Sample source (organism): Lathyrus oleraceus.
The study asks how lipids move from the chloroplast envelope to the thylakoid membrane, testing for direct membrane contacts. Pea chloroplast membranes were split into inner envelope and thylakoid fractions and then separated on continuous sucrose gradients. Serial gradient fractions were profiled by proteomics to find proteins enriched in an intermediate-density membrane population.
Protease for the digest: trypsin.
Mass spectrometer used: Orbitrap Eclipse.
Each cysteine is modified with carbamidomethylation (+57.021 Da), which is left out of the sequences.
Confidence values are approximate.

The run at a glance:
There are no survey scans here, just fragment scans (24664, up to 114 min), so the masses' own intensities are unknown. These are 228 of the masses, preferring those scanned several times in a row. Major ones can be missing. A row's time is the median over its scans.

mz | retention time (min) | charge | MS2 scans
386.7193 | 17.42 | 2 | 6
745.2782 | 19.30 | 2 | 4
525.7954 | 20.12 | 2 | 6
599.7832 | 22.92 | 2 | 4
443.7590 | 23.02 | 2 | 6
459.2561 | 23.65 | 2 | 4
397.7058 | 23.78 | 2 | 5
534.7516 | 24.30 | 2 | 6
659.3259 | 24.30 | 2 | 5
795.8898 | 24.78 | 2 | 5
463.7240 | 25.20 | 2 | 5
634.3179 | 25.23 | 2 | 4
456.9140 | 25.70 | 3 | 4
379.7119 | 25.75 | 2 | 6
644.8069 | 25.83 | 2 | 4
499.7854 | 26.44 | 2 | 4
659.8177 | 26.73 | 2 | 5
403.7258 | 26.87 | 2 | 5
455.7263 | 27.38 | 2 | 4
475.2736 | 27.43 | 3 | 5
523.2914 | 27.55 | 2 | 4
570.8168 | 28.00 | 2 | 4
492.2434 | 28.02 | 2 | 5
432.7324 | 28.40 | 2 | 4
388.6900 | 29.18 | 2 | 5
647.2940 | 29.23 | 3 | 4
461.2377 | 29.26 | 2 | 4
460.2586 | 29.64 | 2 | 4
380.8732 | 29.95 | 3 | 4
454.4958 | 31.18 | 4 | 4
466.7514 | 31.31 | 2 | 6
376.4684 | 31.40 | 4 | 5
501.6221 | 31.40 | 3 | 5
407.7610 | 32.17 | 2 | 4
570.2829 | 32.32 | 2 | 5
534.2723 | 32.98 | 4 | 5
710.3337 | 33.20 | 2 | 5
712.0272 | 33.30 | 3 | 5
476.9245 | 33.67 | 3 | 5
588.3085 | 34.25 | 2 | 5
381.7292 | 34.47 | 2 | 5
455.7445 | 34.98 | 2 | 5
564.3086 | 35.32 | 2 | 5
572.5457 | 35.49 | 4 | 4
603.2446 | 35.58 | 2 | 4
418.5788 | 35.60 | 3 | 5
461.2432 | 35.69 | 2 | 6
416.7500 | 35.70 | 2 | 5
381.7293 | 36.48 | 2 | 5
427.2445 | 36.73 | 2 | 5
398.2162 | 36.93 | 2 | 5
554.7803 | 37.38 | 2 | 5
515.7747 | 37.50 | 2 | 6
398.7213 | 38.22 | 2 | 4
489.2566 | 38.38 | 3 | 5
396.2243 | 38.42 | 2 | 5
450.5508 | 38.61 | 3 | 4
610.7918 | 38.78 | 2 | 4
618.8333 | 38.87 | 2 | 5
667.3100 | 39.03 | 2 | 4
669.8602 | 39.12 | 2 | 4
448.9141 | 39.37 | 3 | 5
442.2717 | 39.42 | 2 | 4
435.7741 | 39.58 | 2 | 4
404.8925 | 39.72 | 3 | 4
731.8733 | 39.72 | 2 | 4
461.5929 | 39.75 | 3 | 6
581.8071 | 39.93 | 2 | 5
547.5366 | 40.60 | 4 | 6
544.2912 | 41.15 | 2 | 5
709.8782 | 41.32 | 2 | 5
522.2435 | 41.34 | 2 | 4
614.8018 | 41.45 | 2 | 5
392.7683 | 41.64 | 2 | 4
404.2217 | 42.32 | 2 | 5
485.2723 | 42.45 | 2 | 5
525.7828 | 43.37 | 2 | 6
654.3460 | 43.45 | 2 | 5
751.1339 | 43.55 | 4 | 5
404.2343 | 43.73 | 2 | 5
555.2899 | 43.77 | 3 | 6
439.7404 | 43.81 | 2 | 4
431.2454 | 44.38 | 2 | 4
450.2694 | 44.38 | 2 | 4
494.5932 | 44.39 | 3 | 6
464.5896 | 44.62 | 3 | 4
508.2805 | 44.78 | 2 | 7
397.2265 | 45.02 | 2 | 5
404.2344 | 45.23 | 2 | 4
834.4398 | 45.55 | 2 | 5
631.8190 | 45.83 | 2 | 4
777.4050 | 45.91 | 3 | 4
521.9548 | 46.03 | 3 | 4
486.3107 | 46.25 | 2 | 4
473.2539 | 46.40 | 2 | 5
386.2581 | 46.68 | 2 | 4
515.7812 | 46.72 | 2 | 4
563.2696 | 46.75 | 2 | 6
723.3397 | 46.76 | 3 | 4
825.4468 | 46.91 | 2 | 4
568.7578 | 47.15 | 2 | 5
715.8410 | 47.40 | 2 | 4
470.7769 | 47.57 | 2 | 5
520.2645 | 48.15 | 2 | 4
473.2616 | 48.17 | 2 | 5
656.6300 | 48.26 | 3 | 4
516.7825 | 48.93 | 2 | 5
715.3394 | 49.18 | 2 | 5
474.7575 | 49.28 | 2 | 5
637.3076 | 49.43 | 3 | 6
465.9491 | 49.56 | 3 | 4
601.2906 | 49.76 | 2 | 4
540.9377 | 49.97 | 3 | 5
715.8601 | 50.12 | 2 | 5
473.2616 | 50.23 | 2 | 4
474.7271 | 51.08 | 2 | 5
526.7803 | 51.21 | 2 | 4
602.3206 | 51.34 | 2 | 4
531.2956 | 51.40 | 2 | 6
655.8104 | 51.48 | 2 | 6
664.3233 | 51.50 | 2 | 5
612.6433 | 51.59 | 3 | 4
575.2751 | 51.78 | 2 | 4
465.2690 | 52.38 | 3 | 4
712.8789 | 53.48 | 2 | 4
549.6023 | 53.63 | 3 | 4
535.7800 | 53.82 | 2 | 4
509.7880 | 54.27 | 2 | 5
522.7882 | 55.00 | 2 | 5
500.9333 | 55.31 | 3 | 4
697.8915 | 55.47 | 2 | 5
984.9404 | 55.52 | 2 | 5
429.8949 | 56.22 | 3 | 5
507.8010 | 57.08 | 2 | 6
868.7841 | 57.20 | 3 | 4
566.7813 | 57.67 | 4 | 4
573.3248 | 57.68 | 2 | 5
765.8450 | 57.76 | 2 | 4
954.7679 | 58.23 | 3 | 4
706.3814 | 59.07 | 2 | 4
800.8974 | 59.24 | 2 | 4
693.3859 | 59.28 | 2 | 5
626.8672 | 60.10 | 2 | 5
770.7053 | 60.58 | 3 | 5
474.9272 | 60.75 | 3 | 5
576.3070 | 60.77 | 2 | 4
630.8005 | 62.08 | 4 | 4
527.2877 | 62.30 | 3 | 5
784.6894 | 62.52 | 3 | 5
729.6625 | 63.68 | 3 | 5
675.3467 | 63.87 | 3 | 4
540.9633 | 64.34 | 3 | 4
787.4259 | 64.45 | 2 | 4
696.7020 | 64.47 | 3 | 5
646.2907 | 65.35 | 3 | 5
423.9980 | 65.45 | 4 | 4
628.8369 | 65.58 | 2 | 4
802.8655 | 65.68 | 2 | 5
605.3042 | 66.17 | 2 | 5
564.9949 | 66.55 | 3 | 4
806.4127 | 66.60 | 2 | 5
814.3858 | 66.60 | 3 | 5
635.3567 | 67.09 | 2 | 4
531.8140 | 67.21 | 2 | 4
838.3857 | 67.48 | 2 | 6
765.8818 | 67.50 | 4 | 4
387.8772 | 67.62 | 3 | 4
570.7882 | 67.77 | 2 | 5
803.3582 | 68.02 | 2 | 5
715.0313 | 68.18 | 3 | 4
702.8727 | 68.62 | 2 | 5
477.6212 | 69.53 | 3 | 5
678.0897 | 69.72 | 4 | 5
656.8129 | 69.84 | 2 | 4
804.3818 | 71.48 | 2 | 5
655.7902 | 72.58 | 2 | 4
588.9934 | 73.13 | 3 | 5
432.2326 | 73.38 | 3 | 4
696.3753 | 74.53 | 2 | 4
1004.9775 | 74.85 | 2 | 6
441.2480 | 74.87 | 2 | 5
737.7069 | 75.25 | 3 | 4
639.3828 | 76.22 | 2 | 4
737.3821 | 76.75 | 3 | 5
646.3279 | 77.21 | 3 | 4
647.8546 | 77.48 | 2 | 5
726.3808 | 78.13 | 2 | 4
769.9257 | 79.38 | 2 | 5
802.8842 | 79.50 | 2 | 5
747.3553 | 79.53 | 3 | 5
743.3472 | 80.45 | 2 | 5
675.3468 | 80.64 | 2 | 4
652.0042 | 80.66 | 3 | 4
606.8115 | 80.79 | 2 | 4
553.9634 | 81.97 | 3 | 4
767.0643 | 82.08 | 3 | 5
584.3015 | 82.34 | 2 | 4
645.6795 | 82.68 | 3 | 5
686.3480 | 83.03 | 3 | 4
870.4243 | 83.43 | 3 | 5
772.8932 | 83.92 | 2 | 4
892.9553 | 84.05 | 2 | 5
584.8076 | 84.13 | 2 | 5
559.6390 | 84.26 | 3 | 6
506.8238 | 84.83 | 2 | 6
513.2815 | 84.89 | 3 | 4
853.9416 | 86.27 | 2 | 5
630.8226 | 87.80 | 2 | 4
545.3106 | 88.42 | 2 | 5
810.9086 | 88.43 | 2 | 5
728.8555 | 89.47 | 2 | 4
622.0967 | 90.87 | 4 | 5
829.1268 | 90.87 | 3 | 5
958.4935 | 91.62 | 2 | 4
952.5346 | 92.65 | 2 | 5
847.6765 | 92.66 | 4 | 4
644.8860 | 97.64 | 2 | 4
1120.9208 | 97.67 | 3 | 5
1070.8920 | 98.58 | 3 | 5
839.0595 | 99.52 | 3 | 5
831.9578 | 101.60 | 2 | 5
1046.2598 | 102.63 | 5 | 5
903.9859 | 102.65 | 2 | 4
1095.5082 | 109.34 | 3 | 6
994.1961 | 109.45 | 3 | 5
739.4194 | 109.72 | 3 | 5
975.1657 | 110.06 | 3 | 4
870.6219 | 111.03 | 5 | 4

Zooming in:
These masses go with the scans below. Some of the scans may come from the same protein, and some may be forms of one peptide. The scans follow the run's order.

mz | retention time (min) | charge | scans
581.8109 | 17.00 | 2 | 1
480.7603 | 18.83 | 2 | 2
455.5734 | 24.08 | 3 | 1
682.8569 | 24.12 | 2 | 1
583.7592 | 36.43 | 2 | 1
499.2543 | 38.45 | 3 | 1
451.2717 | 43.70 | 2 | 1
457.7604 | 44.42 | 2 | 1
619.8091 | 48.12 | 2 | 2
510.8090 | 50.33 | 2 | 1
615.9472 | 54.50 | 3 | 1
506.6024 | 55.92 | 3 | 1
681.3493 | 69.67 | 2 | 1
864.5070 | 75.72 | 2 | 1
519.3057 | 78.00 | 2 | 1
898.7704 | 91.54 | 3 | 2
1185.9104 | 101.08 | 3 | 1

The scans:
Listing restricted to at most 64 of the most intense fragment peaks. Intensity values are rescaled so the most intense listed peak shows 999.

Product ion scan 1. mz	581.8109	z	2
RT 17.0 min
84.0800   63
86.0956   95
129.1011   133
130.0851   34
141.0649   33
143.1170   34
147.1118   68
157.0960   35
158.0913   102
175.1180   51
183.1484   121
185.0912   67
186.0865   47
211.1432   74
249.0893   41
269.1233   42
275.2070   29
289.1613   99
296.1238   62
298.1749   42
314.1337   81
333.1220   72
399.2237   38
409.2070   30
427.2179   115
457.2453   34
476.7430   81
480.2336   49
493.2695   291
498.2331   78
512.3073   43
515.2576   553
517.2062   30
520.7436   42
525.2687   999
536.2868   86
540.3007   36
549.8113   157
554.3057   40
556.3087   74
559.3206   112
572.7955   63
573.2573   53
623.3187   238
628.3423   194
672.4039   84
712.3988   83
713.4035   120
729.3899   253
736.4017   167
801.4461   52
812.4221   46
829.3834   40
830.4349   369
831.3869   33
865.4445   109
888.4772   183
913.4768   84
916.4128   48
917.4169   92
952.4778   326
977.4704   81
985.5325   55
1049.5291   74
Top hit: LPSELSGGM[Oxidation]KK 99%
From: Protein TRIGALACTOSYLDIACYLGLYCEROL 3 (KIW84_033443, A0A9D4XVZ3)
What each peak is: 84.0800 = imm. K-NH3, 86.0956 = imm. L/I, 129.1011 = y1-H2O, 130.0851 = y1-NH3, 147.1118 = y1, 183.1484 = a2, 211.1432 = b2, 275.2070 = y2, 296.1238 = internal-PSE-H2O, 298.1749 = b3, 314.1337 = internal-PSE, 399.2237 = a4, 409.2070 = b4-H2O, 427.2179 = b4, 476.7430 = y9^2, 493.2695 = y10-CH4SO^2, 512.3073 = a5, 525.2687 = y10^2, 536.2868 = y5, 540.3007 = b5, 549.8113 = precursor-CH4SO^2, 559.3206 = y6-CH4SO, 623.3187 = y6, 672.4039 = y7-CH4SO, 736.4017 = y7, 801.4461 = y8-CH4SO, 865.4445 = y8, 888.4772 = y9-CH4SO, 952.4778 = y9, 985.5325 = y10-CH4SO, 1049.5291 = y10
Likely interfering peptide: NAM[Oxidation]TTLPENR/2 at m/z 581.78, with 175.1180 = y1, 186.0865 = b2, 289.1613 = y2, 333.1220 = b3, 515.2576 = y4, 628.3423 = y5, 729.3899 = y6, 830.4349 = y7, 977.4704 = y8

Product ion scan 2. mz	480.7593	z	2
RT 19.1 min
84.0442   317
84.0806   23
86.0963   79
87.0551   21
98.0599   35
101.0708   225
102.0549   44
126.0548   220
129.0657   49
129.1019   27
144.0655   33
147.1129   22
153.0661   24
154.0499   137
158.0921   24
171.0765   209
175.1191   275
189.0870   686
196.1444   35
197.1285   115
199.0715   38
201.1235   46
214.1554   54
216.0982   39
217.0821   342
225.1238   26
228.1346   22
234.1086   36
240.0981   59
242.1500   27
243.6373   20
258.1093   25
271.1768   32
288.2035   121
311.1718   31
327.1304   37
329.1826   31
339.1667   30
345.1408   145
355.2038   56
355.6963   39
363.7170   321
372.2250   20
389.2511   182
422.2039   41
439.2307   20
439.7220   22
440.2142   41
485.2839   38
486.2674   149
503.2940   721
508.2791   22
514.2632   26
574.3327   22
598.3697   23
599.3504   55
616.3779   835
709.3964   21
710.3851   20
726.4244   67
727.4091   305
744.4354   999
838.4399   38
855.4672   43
Top hit: SEQLNTIR 99%
From: Protein TRIGALACTOSYLDIACYLGLYCEROL 3 (KIW84_033443, A0A9D4XVZ3)
What each peak is: 84.0442 = imm. E-H2O, 86.0963 = imm. L/I, 87.0551 = imm. N, 101.0708 = imm. Q, 102.0549 = imm. E, 158.0921 = y1-NH3, 175.1191 = y1, 189.0870 = a2, 199.0715 = b2-H2O, 214.1554 = internal-QL-CO, 216.0982 = internal-NT, 217.0821 = b2, 228.1346 = internal-LN, 240.0981 = internal-EQ-H2O, 242.1500 = internal-QL, 243.6373 = y4-NH3^2, 258.1093 = internal-EQ, 271.1768 = y2-NH3, 288.2035 = y2, 311.1718 = internal-LNT-H2O, 327.1304 = b3-H2O, 329.1826 = internal-LNT, 345.1408 = b3, 363.7170 = y6-H2O^2, 372.2250 = y3-NH3, 389.2511 = y3, 440.2142 = b4-H2O, 485.2839 = y4-H2O, 486.2674 = y4-NH3, 503.2940 = y4, 598.3697 = y5-H2O, 599.3504 = y5-NH3, 616.3779 = y5, 726.4244 = y6-H2O, 727.4091 = y6-NH3, 744.4354 = y6, 855.4672 = y7-H2O

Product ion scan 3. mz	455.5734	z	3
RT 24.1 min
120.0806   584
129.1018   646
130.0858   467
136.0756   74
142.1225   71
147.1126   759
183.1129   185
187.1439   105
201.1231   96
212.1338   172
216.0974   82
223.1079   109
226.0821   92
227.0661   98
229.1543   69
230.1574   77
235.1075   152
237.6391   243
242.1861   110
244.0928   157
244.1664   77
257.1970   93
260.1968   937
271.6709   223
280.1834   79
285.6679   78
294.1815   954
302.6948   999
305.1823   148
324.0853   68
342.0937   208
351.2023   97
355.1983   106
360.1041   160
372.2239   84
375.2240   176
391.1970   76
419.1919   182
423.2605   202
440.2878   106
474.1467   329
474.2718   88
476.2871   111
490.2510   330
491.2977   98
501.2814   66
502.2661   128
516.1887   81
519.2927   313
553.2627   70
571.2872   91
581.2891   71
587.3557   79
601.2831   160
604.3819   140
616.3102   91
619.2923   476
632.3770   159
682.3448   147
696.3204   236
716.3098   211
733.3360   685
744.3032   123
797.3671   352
Top hit: KKDFINEDDIK 99%
From: Cytochrome P450 (KIW84_076379, A0A9D4VZ97)
What each peak is: 120.0806 = imm. F, 129.1018 = b2^2, 130.0858 = y1-NH3, 147.1126 = y1, 216.0974 = internal-NE-CO, 226.0821 = internal-NE-H2O, 242.1861 = y2-H2O, 244.0928 = internal-NE, 257.1970 = b2, 260.1968 = y2, 342.0937 = internal-EDD-H2O, 355.1983 = b3-NH3, 360.1041 = internal-EDD, 372.2239 = b3, 375.2240 = y3, 391.1970 = internal-KDF, 474.1467 = internal-NEDD, 490.2510 = y4, 491.2977 = a4, 501.2814 = b4-H2O, 502.2661 = b4-NH3, 519.2927 = b4, 553.2627 = b9^2, 601.2831 = y5-H2O, 604.3819 = a5, 619.2923 = y5, 632.3770 = b5, 716.3098 = y6-NH3, 733.3360 = y6
Likely interfering peptide: ITDEFTGK/2 at m/z 455.73, with 305.1823 = y3, 581.2891 = y5, 696.3204 = y6, 797.3671 = y7

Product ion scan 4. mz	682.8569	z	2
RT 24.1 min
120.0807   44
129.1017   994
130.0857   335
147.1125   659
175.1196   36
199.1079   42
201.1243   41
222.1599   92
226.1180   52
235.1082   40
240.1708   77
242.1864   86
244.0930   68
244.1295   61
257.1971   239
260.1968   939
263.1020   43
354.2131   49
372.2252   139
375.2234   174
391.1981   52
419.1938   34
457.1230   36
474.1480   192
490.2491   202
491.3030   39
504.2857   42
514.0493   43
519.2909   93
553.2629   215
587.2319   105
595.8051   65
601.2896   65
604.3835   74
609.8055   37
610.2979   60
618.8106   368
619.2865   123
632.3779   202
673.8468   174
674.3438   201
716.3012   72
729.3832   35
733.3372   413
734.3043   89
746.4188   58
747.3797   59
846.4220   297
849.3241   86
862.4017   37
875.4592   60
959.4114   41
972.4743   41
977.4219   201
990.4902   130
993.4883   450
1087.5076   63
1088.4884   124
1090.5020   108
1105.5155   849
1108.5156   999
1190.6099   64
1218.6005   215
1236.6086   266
Same neutral mass as scan 3, in a different charge state and at about the same time. The peaks in common include that scan's b5, b9^2, y1, y2, y3, y4, y5 and y6.
Top hit: KKDFINEDDIK 99%
From: Cytochrome P450 (KIW84_076379, A0A9D4VZ97)
What each peak is: 120.0807 = imm. F, 129.1017 = y1-H2O, 130.0857 = y1-NH3, 147.1125 = y1, 235.1082 = internal-DF-CO, 240.1708 = b2-NH3, 242.1864 = y2-H2O, 244.0930 = internal-NE, 244.1295 = internal-KD, 257.1971 = b2, 260.1968 = y2, 263.1020 = internal-DF, 354.2131 = b3-H2O, 372.2252 = b3, 375.2234 = y3, 391.1981 = internal-KDF, 474.1480 = internal-NEDD, 490.2491 = y4, 519.2909 = b4, 553.2629 = b9^2, 601.2896 = y5-H2O, 604.3835 = a5, 609.8055 = b10^2, 610.2979 = y10-NH3^2, 618.8106 = y10^2, 619.2865 = y5, 632.3779 = b5, 673.8468 = precursor-H2O^2, 674.3438 = precursor-NH3^2, 716.3012 = y6-NH3, 733.3372 = y6, 746.4188 = b6, 846.4220 = y7, 875.4592 = b7, 972.4743 = b8-H2O, 990.4902 = b8, 993.4883 = y8, 1087.5076 = b9-H2O, 1088.4884 = b9-NH3, 1090.5020 = y9-H2O, 1105.5155 = b9, 1108.5156 = y9, 1190.6099 = a10, 1218.6005 = b10, 1236.6086 = y10

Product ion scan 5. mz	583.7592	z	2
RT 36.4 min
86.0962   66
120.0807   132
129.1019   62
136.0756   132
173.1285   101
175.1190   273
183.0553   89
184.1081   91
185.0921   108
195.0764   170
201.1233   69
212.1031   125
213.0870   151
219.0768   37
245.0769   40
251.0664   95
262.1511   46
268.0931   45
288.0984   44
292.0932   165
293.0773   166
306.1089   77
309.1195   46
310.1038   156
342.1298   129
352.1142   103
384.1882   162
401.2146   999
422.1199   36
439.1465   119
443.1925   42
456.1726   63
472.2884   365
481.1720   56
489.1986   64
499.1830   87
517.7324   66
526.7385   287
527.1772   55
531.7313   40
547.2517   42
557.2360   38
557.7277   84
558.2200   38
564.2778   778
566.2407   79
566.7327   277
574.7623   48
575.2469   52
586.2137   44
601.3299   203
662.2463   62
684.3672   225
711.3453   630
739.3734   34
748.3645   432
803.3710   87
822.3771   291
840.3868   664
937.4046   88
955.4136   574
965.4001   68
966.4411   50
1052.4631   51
Top hit: NPDEFYPER 99%
From: Cytochrome P450 (KIW84_076379, A0A9D4VZ97)
What each peak is: 120.0807 = imm. F, 136.0756 = imm. Y, 175.1190 = y1, 184.1081 = a2, 185.0921 = internal-PD-CO, 195.0764 = b2-NH3, 212.1031 = b2, 213.0870 = internal-PD, 245.0769 = internal-DE, 309.1195 = b3-H2O, 310.1038 = b3-NH3, 342.1298 = internal-PDE, 384.1882 = y3-NH3, 401.2146 = y3, 439.1465 = b4-NH3, 456.1726 = b4, 489.1986 = internal-PDEF, 517.7324 = y8-H2O^2, 526.7385 = y8^2, 547.2517 = y4-NH3, 564.2778 = y4, 575.2469 = precursor-NH3^2, 586.2137 = b5-NH3, 711.3453 = y5, 822.3771 = y6-H2O, 840.3868 = y6, 937.4046 = y7-H2O, 955.4136 = y7, 1052.4631 = y8

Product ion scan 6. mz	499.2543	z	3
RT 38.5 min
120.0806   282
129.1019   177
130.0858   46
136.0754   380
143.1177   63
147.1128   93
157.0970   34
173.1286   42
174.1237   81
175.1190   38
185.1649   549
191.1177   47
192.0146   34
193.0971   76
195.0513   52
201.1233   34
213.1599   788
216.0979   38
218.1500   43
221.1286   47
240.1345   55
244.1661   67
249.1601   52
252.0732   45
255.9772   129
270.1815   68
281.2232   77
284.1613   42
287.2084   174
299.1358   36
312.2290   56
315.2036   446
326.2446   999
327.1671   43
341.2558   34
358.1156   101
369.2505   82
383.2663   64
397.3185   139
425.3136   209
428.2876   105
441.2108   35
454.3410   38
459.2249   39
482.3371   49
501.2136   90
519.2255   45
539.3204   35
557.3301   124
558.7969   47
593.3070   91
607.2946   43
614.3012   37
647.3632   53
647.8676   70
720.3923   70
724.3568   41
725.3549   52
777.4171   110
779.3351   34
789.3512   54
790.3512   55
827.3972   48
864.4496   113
Top hit: EKCTLSGYEIPAK 99%
From: Cytochrome P450 (KIW84_076379, A0A9D4VZ97)
What each peak is: 129.1019 = y1-H2O, 130.0858 = y1-NH3, 136.0754 = imm. Y, 147.1128 = y1, 201.1233 = y2-NH3, 218.1500 = y2, 240.1345 = b2-H2O, 315.2036 = y3, 428.2876 = y4, 501.2136 = b4-H2O, 519.2255 = b4, 539.3204 = y5-H2O, 557.3301 = y5, 614.3012 = b5-H2O, 720.3923 = y6, 777.4171 = y7, 864.4496 = y8

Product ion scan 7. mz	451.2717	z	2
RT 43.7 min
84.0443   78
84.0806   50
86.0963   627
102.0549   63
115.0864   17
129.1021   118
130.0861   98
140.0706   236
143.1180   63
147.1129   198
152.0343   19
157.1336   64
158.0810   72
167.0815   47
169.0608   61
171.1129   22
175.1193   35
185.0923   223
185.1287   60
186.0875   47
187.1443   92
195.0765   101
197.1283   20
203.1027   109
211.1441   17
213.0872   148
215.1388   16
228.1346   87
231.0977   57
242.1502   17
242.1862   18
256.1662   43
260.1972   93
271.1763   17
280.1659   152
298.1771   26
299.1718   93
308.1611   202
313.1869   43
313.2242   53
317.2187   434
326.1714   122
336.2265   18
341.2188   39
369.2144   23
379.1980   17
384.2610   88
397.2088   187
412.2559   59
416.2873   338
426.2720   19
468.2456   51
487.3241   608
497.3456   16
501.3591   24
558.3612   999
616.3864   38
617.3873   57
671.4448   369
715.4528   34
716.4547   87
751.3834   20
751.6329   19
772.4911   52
Top hit: ETLAAVGLK 99%
From: Protein TRIGALACTOSYLDIACYLGLYCEROL 3 (KIW84_033443, A0A9D4XVZ3)
What each peak is: 84.0443 = imm. E-H2O, 84.0806 = imm. K-NH3, 86.0963 = imm. L/I, 102.0549 = a1, 129.1021 = y1-H2O, 130.0861 = y1-NH3, 143.1180 = internal-AV-CO, 147.1129 = y1, 157.1336 = internal-LA-CO, 171.1129 = internal-AV, 185.1287 = internal-LA, 187.1443 = internal-TL-CO, 197.1283 = internal-TL-H2O, 203.1027 = a2, 213.0872 = b2-H2O, 215.1388 = internal-TL, 228.1346 = internal-AVG, 231.0977 = b2, 242.1502 = internal-AAV, 242.1862 = y2-H2O, 256.1662 = internal-LAA, 260.1972 = y2, 299.1718 = internal-AAVG, 317.2187 = y3, 326.1714 = b3-H2O, 336.2265 = y7^2, 341.2188 = internal-AVGL, 397.2088 = b4-H2O, 416.2873 = y4, 468.2456 = b5-H2O, 487.3241 = y5, 558.3612 = y6, 671.4448 = y7, 772.4911 = y8

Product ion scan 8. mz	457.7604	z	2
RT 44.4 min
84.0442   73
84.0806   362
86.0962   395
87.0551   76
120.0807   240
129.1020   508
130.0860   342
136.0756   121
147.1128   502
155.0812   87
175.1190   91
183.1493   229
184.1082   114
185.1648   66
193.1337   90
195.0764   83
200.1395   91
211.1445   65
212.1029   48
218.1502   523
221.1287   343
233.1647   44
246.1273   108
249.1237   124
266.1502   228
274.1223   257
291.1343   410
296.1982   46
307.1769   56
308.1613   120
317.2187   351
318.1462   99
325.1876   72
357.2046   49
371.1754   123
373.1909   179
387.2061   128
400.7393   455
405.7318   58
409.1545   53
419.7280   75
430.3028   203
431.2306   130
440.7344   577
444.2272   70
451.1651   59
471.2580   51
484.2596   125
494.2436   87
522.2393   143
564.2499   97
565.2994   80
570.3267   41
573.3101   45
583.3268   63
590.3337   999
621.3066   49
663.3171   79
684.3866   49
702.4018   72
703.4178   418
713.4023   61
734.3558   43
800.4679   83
Top hit: NPLCLVAK 99%
From: Cytochrome P450 (KIW84_076379, A0A9D4VZ97)
What each peak is: 84.0806 = imm. K-NH3, 86.0962 = imm. L/I, 87.0551 = a1, 129.1020 = y1-H2O, 130.0860 = y1-NH3, 147.1128 = y1, 183.1493 = internal-PL-CO, 184.1082 = a2, 195.0764 = b2-NH3, 200.1395 = y2-H2O, 211.1445 = internal-PL, 212.1029 = b2, 218.1502 = y2, 246.1273 = internal-LC-CO, 274.1223 = internal-LC, 307.1769 = b3-H2O, 308.1613 = b3-NH3, 317.2187 = y3, 325.1876 = b3, 371.1754 = internal-PLC, 373.1909 = internal-CLV, 387.2061 = internal-LCL, 400.7393 = y7^2, 430.3028 = y4, 444.2272 = internal-CLVA, 484.2596 = internal-PLCL, 573.3101 = y5-NH3, 583.3268 = internal-PLCLV, 590.3337 = y5, 703.4178 = y6, 800.4679 = y7

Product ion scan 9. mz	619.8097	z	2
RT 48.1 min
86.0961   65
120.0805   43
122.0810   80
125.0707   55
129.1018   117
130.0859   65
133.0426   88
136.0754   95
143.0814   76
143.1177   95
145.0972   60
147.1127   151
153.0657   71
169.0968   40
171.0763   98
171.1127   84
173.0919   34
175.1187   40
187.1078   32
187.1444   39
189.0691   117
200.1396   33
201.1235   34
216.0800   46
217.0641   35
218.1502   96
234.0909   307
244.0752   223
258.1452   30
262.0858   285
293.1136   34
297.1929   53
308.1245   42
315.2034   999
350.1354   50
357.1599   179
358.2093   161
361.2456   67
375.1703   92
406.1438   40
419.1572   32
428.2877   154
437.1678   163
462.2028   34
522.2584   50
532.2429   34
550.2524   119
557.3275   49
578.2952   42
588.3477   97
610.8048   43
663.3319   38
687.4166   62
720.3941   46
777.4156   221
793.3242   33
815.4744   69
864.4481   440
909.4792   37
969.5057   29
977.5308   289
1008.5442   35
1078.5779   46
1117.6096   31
Relative to scan 6, this peptide measures about 257.14 Da lighter. Recurring here: that scan's y1, y2, y3, y4, y5, y6, y7 and y8. Moved by the same mass: that scan's b4 to 262.0858 (b2 here).
Top hit: CTLSGYEIPAK 99%
From: Cytochrome P450 (KIW84_076379, A0A9D4VZ97)
What each peak is: 86.0961 = imm. L/I, 129.1018 = y1-H2O, 130.0859 = y1-NH3, 133.0426 = a1, 136.0754 = imm. Y, 147.1127 = y1, 169.0968 = internal-PA, 200.1396 = y2-H2O, 201.1235 = y2-NH3, 218.1502 = y2, 234.0909 = a2, 244.0752 = b2-H2O, 258.1452 = internal-LSG, 262.0858 = b2, 293.1136 = internal-YE, 297.1929 = y3-H2O, 308.1245 = internal-SGY, 315.2034 = y3, 350.1354 = internal-GYE, 357.1599 = b3-H2O, 375.1703 = b3, 428.2877 = y4, 437.1678 = internal-SGYE, 462.2028 = b4, 557.3275 = y5, 610.8048 = precursor-H2O^2, 720.3941 = y6, 777.4156 = y7, 793.3242 = b7-H2O, 864.4481 = y8, 977.5308 = y9, 1078.5779 = y10

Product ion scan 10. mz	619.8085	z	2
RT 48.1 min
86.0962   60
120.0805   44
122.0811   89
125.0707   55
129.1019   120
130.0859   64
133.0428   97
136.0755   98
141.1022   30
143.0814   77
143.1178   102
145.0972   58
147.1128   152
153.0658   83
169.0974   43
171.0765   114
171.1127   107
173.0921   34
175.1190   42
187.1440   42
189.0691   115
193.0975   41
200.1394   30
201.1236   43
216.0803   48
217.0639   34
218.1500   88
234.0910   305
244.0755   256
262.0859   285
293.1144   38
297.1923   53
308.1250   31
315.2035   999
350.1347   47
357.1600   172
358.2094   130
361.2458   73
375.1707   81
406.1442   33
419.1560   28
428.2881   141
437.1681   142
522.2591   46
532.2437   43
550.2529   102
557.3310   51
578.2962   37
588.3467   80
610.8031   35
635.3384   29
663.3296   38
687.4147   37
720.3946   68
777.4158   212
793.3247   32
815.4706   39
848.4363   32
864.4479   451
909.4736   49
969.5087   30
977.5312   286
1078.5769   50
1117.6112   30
Same precursor as scan 9 and at about the same time. The peaks in common include scan 9's y3, y4, y5, y6, y7, y8, y9 and y10.
Top hit: CTLSGYEIPAK 99%
From: Cytochrome P450 (KIW84_076379, A0A9D4VZ97)
What each peak is: 86.0962 = imm. L/I, 129.1019 = y1-H2O, 130.0859 = y1-NH3, 133.0428 = a1, 136.0755 = imm. Y, 141.1022 = internal-PA-CO, 147.1128 = y1, 169.0974 = internal-PA, 200.1394 = y2-H2O, 201.1236 = y2-NH3, 218.1500 = y2, 234.0910 = a2, 244.0755 = b2-H2O, 262.0859 = b2, 293.1144 = internal-YE, 297.1923 = y3-H2O, 308.1250 = internal-SGY, 315.2035 = y3, 350.1347 = internal-GYE, 357.1600 = b3-H2O, 375.1707 = b3, 428.2881 = y4, 437.1681 = internal-SGYE, 557.3310 = y5, 610.8031 = precursor-H2O^2, 720.3946 = y6, 777.4158 = y7, 793.3247 = b7-H2O, 864.4479 = y8, 977.5312 = y9, 1078.5769 = y10

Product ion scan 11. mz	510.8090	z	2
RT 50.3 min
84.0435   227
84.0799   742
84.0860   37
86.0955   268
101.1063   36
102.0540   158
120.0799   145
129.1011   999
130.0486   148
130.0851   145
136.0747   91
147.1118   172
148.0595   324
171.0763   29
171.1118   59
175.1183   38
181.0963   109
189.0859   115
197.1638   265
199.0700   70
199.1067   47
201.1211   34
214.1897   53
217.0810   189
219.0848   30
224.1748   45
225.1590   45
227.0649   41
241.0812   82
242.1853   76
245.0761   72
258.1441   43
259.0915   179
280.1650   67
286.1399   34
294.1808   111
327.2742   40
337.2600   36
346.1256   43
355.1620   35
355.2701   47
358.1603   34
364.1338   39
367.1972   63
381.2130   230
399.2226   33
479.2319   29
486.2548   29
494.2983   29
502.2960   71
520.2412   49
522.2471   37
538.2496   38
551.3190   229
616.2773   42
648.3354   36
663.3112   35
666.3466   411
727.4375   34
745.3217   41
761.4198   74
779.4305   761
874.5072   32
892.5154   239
Top hit: KILN[Deamidated]GISFK 99%
From: Protein TRIGALACTOSYLDIACYLGLYCEROL 3 (KIW84_033443, A0A9D4XVZ3)
What each peak is: 84.0799 = imm. K-NH3, 86.0955 = imm. L/I, 101.1063 = a1, 120.0799 = imm. F, 129.1011 = y1-H2O, 130.0851 = y1-NH3, 147.1118 = y1, 171.1118 = internal-GI, 214.1897 = a2, 224.1748 = b2-H2O, 225.1590 = b2-NH3, 242.1853 = b2, 258.1441 = internal-GIS, 286.1399 = internal-LN[Deamidated]G, 294.1808 = y2, 327.2742 = a3, 337.2600 = b3-H2O, 355.2701 = b3, 381.2130 = y3, 399.2226 = internal-ILN[Deamidated]G, 494.2983 = y4, 502.2960 = precursor-NH3^2, 551.3190 = y5, 648.3354 = y6-H2O, 666.3466 = y6, 727.4375 = b7, 761.4198 = y7-H2O, 779.4305 = y7, 874.5072 = b8, 892.5154 = y8

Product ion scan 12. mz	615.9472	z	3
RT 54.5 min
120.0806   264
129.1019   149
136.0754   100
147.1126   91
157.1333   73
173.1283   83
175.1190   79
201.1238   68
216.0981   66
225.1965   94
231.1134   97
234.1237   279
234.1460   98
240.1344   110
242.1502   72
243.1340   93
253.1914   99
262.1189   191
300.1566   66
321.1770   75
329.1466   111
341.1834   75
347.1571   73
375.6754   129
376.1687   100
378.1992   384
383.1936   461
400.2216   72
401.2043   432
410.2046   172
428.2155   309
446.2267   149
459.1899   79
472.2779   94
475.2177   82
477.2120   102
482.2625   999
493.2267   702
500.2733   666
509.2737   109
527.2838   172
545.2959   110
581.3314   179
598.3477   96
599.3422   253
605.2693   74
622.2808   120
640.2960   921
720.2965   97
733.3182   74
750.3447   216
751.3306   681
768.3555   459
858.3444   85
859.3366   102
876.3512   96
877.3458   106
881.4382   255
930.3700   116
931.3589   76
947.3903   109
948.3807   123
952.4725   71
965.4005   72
Top hit: NFNTQDSSAIQFN[Deamidated]GSSK 99%
From: Protein TRIGALACTOSYLDIACYLGLYCEROL 3 (KIW84_033443, A0A9D4XVZ3)
What each peak is: 120.0806 = imm. F, 129.1019 = y1-H2O, 147.1126 = y1, 216.0981 = internal-NT, 234.1237 = a2, 234.1460 = y2, 242.1502 = internal-IQ, 262.1189 = b2, 321.1770 = y3, 375.6754 = y7-H2O^2, 378.1992 = y4, 400.2216 = internal-SAIQ, 475.2177 = y5-H2O, 477.2120 = b4, 493.2267 = y5, 605.2693 = b5, 622.2808 = y6-H2O, 640.2960 = y6, 720.2965 = b6, 750.3447 = y7-H2O, 751.3306 = y7-NH3, 768.3555 = y7, 876.3512 = b8-H2O, 881.4382 = y8, 947.3903 = b9-H2O, 948.3807 = b9-NH3, 952.4725 = y9, 965.4005 = b9

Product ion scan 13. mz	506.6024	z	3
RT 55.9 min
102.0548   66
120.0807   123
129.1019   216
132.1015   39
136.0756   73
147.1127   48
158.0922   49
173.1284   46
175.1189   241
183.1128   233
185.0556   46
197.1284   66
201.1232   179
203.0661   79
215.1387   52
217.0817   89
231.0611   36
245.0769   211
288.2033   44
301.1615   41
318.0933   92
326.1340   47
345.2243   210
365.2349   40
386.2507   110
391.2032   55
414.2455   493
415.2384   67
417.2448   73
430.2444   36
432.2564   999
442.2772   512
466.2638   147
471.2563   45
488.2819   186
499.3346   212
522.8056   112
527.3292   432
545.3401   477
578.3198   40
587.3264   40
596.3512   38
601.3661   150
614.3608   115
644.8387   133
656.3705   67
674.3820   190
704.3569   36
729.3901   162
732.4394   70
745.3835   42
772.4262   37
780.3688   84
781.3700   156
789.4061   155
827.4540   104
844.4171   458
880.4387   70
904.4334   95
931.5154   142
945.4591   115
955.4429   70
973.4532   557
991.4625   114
Top hit: RSGLISDDEISGLR 99%
From: Protein TRIGALACTOSYLDIACYLGLYCEROL 3 (KIW84_033443, A0A9D4XVZ3)
What each peak is: 102.0548 = imm. E, 158.0922 = y1-NH3, 173.1284 = internal-IS-CO, 175.1189 = y1, 183.1128 = internal-IS-H2O, 185.0556 = internal-SD-H2O, 201.1232 = internal-IS, 203.0661 = internal-SD, 217.0817 = internal-DE-CO, 231.0611 = internal-DD, 245.0769 = internal-DE, 288.2033 = y2, 301.1615 = b3, 318.0933 = internal-SDD, 345.2243 = y3, 386.2507 = a4, 414.2455 = b4, 432.2564 = y4, 499.3346 = a5, 527.3292 = b5, 545.3401 = y5, 596.3512 = b6-H2O, 614.3608 = b6, 656.3705 = y6-H2O, 674.3820 = y6, 729.3901 = b7, 789.4061 = y7, 844.4171 = b8, 904.4334 = y8, 945.4591 = a9, 955.4429 = b9-H2O, 973.4532 = b9, 991.4625 = y9

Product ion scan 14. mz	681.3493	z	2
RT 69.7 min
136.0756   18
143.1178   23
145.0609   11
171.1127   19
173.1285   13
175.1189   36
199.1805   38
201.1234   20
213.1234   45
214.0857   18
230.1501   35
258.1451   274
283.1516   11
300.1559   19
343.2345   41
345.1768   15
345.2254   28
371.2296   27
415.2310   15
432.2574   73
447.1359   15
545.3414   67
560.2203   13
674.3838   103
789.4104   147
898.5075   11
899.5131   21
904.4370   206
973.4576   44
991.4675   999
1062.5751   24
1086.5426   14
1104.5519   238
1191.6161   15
Relative to scan 13, the neutral mass is about 156.10 Da lighter. Shared peaks include that scan's y1, y3, y4, y5, y6, y7, y8 and y9. Moved by the same mass: that scan's b3 to 145.0609 (b2 here), b4 to 258.1451 (b3 here), b5 to 371.2296 (b4 here).
Top hit: SGLISDDEISGLR 99%
From: Protein TRIGALACTOSYLDIACYLGLYCEROL 3 (KIW84_033443, A0A9D4XVZ3)
What each peak is: 143.1178 = internal-GL-CO, 145.0609 = b2, 171.1127 = internal-GL, 173.1285 = internal-IS-CO, 175.1189 = y1, 201.1234 = internal-IS, 230.1501 = a3, 258.1451 = b3, 343.2345 = a4, 345.2254 = y3, 371.2296 = b4, 415.2310 = y4-NH3, 432.2574 = y4, 447.1359 = internal-SDDE, 545.3414 = y5, 674.3838 = y6, 789.4104 = y7, 904.4370 = y8, 973.4576 = y9-H2O, 991.4675 = y9, 1086.5426 = y10-H2O, 1104.5519 = y10

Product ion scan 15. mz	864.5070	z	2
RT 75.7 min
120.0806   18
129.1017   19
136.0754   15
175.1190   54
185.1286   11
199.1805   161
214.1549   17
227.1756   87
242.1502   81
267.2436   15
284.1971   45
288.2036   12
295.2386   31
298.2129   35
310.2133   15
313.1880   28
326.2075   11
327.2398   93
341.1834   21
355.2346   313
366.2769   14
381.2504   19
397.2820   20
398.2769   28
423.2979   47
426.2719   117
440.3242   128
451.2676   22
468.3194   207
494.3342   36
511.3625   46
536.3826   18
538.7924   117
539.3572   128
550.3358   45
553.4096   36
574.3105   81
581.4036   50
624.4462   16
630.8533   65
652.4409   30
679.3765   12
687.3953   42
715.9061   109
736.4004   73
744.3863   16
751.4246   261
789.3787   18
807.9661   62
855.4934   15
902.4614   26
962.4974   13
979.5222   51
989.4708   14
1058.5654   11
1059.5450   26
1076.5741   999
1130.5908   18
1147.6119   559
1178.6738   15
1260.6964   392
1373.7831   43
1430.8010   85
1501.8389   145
Top hit: IIAGLLAPDKGEVYIR 99%
From: Protein TRIGALACTOSYLDIACYLGLYCEROL 3 (KIW84_033443, A0A9D4XVZ3)
What each peak is: 136.0754 = imm. Y, 175.1190 = y1, 185.1286 = internal-IA, 199.1805 = a2, 227.1756 = b2, 242.1502 = internal-IAG, 284.1971 = internal-GLL, 288.2036 = y2, 298.2129 = b3, 327.2398 = a4, 341.1834 = internal-PDK, 355.2346 = b4, 440.3242 = a5, 451.2676 = y3, 468.3194 = b5, 538.7924 = y9^2, 550.3358 = y4, 553.4096 = a6, 574.3105 = y10^2, 581.4036 = b6, 624.4462 = a7, 630.8533 = y11^2, 652.4409 = b7, 679.3765 = y5, 687.3953 = y12^2, 715.9061 = y13^2, 736.4004 = y6, 751.4246 = y14^2, 807.9661 = y15^2, 962.4974 = y8-NH3, 979.5222 = y8, 1058.5654 = y9-H2O, 1059.5450 = y9-NH3, 1076.5741 = y9, 1130.5908 = y10-NH3, 1147.6119 = y10, 1178.6738 = b12, 1260.6964 = y11, 1373.7831 = y12, 1430.8010 = y13, 1501.8389 = y14

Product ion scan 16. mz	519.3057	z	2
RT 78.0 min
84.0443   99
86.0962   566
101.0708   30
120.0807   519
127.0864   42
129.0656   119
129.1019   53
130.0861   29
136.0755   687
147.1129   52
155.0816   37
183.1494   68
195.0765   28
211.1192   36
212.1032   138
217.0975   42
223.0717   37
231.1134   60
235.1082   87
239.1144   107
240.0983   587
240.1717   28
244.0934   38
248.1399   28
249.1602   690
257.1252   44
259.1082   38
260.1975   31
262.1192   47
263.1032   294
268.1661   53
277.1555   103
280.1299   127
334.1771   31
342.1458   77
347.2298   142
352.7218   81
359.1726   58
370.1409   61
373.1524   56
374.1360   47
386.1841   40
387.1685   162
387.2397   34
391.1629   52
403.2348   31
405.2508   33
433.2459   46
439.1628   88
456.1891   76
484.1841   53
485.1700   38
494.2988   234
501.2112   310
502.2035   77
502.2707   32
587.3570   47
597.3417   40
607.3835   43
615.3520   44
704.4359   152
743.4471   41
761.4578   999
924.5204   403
Top hit: IYGPIFSLK 99%
From: Cytochrome P450 (KIW84_076379, A0A9D4VZ97)
What each peak is: 86.0962 = imm. L/I, 120.0807 = imm. F, 127.0864 = internal-GP-CO, 129.1019 = y1-H2O, 130.0861 = y1-NH3, 136.0755 = imm. Y, 147.1129 = y1, 155.0816 = internal-GP, 217.0975 = internal-FS-H2O, 235.1082 = internal-FS, 249.1602 = a2, 260.1975 = y2, 268.1661 = internal-GPI, 277.1555 = b2, 334.1771 = b3, 347.2298 = y3, 352.7218 = y6^2, 494.2988 = y4, 607.3835 = y5, 704.4359 = y6, 743.4471 = y7-H2O, 761.4578 = y7, 924.5204 = y8

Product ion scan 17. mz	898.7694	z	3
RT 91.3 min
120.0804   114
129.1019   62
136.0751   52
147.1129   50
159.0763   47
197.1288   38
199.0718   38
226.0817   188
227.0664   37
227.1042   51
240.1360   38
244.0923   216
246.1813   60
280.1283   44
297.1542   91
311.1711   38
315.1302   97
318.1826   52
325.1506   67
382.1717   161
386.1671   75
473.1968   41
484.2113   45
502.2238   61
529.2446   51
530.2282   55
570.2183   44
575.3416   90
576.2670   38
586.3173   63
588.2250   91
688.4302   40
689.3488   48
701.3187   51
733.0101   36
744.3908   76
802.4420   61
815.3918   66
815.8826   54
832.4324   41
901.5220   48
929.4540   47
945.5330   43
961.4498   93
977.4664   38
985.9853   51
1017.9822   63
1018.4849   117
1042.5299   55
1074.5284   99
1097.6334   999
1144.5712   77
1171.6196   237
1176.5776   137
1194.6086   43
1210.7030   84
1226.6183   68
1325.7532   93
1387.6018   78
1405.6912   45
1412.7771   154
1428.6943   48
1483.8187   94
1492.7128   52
Top hit: ENVGFLLYEHSSM[Oxidation]PEEQISELVK 99%
From: Protein TRIGALACTOSYLDIACYLGLYCEROL 3 (KIW84_033443, A0A9D4XVZ3)
What each peak is: 120.0804 = imm. F, 129.1019 = y1-H2O, 136.0751 = imm. Y, 147.1129 = y1, 226.0817 = b2-H2O, 227.0664 = b2-NH3, 244.0923 = b2, 246.1813 = y2, 318.1826 = internal-GFL, 325.1506 = b3-H2O, 382.1717 = b4-H2O, 529.2446 = b5-H2O, 530.2282 = b5-NH3, 575.3416 = y5, 586.3173 = y10^2, 688.4302 = y6, 815.3918 = y14^2, 929.4540 = y16-CH4SO^2, 945.5330 = y8, 961.4498 = y16^2, 985.9853 = y17-CH4SO^2, 1017.9822 = y17^2, 1018.4849 = y17^2 isotope, 1042.5299 = y18-CH4SO^2, 1074.5284 = y18^2, 1144.5712 = y20-CH4SO^2, 1171.6196 = y10, 1176.5776 = y20^2, 1405.6912 = y12, 1492.7128 = y13

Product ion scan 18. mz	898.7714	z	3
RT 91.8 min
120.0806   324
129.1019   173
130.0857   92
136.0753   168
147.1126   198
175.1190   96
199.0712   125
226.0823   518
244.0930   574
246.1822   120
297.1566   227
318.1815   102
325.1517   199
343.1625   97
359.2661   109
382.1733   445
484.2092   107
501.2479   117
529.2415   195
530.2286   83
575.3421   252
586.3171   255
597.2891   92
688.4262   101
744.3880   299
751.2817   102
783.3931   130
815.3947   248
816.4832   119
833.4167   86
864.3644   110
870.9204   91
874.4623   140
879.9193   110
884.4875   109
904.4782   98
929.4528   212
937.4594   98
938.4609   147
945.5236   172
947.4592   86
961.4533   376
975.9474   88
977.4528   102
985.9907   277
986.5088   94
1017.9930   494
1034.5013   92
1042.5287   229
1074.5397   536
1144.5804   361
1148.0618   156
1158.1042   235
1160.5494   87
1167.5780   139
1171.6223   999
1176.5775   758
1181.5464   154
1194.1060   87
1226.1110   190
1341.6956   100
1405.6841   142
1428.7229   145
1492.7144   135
The same precursor as scan 17 and at about the same time. The peaks in common include that scan's y10^2, y12, y13, y14^2, y16^2, y17^2, y18^2 and y20^2.
Top hit: ENVGFLLYEHSSM[Oxidation]PEEQISELVK 99%
From: Protein TRIGALACTOSYLDIACYLGLYCEROL 3 (KIW84_033443, A0A9D4XVZ3)
What each peak is: 120.0806 = imm. F, 129.1019 = y1-H2O, 130.0857 = y1-NH3, 136.0753 = imm. Y, 147.1126 = y1, 226.0823 = b2-H2O, 244.0930 = b2, 246.1822 = y2, 318.1815 = internal-GFL, 325.1517 = b3-H2O, 343.1625 = b3, 359.2661 = y3, 382.1733 = b4-H2O, 529.2415 = b5-H2O, 530.2286 = b5-NH3, 575.3421 = y5, 586.3171 = y10^2, 597.2891 = internal-PEEQI, 688.4262 = y6, 783.3931 = y14-CH4SO^2, 815.3947 = y14^2, 816.4832 = y7, 870.9204 = y15-H2O^2, 879.9193 = y15^2, 929.4528 = y16-CH4SO^2, 945.5236 = y8, 961.4533 = y16^2, 985.9907 = y17-CH4SO^2, 1017.9930 = y17^2, 1042.5287 = y18-CH4SO^2, 1074.5397 = y18^2, 1144.5804 = y20-CH4SO^2, 1148.0618 = y19^2, 1167.5780 = y20-H2O^2, 1171.6223 = y10, 1176.5775 = y20^2, 1194.1060 = y21-CH4SO^2, 1226.1110 = y21^2, 1341.6956 = y12-CH4SO, 1405.6841 = y12, 1428.7229 = y13-CH4SO, 1492.7144 = y13

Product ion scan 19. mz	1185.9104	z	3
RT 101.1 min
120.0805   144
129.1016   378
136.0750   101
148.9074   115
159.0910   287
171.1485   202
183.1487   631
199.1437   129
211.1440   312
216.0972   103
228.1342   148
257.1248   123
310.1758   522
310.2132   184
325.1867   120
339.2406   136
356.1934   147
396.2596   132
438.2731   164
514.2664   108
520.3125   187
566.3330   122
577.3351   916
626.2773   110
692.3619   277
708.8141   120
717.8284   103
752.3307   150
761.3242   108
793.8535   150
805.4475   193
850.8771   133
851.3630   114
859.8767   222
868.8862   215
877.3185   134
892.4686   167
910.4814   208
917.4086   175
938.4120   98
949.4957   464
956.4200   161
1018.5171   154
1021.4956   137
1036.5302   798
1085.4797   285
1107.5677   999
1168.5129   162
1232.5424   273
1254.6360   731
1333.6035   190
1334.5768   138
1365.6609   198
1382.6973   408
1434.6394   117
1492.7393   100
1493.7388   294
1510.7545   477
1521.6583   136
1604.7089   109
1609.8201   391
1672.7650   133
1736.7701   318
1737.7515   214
Top hit: VVWEGM[Oxidation]THEFTTSTNPIVQQFASGSLDGPIKY 99%
From: Protein TRIGALACTOSYLDIACYLGLYCEROL 3 (KIW84_033443, A0A9D4XVZ3)
What each peak is: 120.0805 = imm. F, 136.0750 = imm. Y, 159.0910 = imm. W, 171.1485 = a2, 183.1487 = internal-PI-CO, 199.1437 = b2, 211.1440 = internal-PI, 216.0972 = internal-TN, 228.1342 = internal-VQ, 257.1248 = internal-QQ, 310.1758 = y2, 310.2132 = internal-PIV, 325.1867 = internal-NPI, 339.2406 = internal-PIK, 356.1934 = internal-VQQ, 396.2596 = internal-GPIK, 438.2731 = internal-PIVQ, 514.2664 = b4, 520.3125 = y4, 566.3330 = internal-PIVQQ, 577.3351 = y5, 692.3619 = y6, 708.8141 = b12-H2O^2, 717.8284 = b12^2, 752.3307 = b13-H2O^2, 805.4475 = y7, 859.8767 = b15-H2O^2, 868.8862 = b15^2, 892.4686 = y8, 910.4814 = y17^2, 917.4086 = b16^2, 938.4120 = b8-H2O, 949.4957 = y9, 956.4200 = b8, 1018.5171 = y10-H2O, 1036.5302 = y10, 1085.4797 = b9, 1107.5677 = y11, 1232.5424 = b10, 1254.6360 = y12, 1333.6035 = b11, 1365.6609 = y13-NH3, 1382.6973 = y13, 1434.6394 = b12, 1492.7393 = y14-H2O, 1493.7388 = y14-NH3, 1510.7545 = y14, 1521.6583 = b13, 1604.7089 = b14-H2O, 1609.8201 = y15, 1672.7650 = b15-CH4SO, 1736.7701 = b15

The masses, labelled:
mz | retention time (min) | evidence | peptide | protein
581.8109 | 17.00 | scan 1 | LPSELSGGM[Oxidation]KK | Protein TRIGALACTOSYLDIACYLGLYCEROL 3 (A0A9D4XVZ3)
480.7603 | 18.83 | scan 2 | SEQLNTIR | Protein TRIGALACTOSYLDIACYLGLYCEROL 3 (A0A9D4XVZ3)
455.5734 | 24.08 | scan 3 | KKDFINEDDIK | Cytochrome P450 (A0A9D4VZ97)
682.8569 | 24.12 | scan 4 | KKDFINEDDIK | Cytochrome P450 (A0A9D4VZ97)
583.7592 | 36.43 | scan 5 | NPDEFYPER | Cytochrome P450 (A0A9D4VZ97)
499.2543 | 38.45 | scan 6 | EKCTLSGYEIPAK | Cytochrome P450 (A0A9D4VZ97)
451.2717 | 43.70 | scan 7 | ETLAAVGLK | Protein TRIGALACTOSYLDIACYLGLYCEROL 3 (A0A9D4XVZ3)
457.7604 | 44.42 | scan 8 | NPLCLVAK | Cytochrome P450 (A0A9D4VZ97)
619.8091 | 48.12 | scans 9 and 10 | CTLSGYEIPAK | Cytochrome P450 (A0A9D4VZ97)
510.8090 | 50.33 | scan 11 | KILN[Deamidated]GISFK | Protein TRIGALACTOSYLDIACYLGLYCEROL 3 (A0A9D4XVZ3)
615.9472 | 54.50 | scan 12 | NFNTQDSSAIQFN[Deamidated]GSSK | Protein TRIGALACTOSYLDIACYLGLYCEROL 3 (A0A9D4XVZ3)
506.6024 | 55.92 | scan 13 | RSGLISDDEISGLR | Protein TRIGALACTOSYLDIACYLGLYCEROL 3 (A0A9D4XVZ3)
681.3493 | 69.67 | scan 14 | SGLISDDEISGLR | Protein TRIGALACTOSYLDIACYLGLYCEROL 3 (A0A9D4XVZ3)
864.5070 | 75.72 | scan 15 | IIAGLLAPDKGEVYIR | Protein TRIGALACTOSYLDIACYLGLYCEROL 3 (A0A9D4XVZ3)
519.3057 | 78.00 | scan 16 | IYGPIFSLK | Cytochrome P450 (A0A9D4VZ97)
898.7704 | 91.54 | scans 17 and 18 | ENVGFLLYEHSSM[Oxidation]PEEQISELVK | Protein TRIGALACTOSYLDIACYLGLYCEROL 3 (A0A9D4XVZ3)
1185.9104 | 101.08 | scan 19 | VVWEGM[Oxidation]THEFTTSTNPIVQQFASGSLDGPIKY | Protein TRIGALACTOSYLDIACYLGLYCEROL 3 (A0A9D4XVZ3)

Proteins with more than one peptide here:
- Scans 1, 2, 7, 11, 12, 13, 14, 15, 17, 18 and 19: 10 peptides of Protein TRIGALACTOSYLDIACYLGLYCEROL 3 (KIW84_033443, A0A9D4XVZ3). These scans cover residues 53-77, 100-108, 131-146, 150-163, 181-212, 218-228 and 316-347 of its 347 residues.
- Scans 3, 4, 5, 6, 8, 9, 10 and 16: 6 peptides of Cytochrome P450 (KIW84_076379, A0A9D4VZ97). These scans cover residues 76-84, 352-362, 391-403, 422-430 and 507-514 of its 517 residues.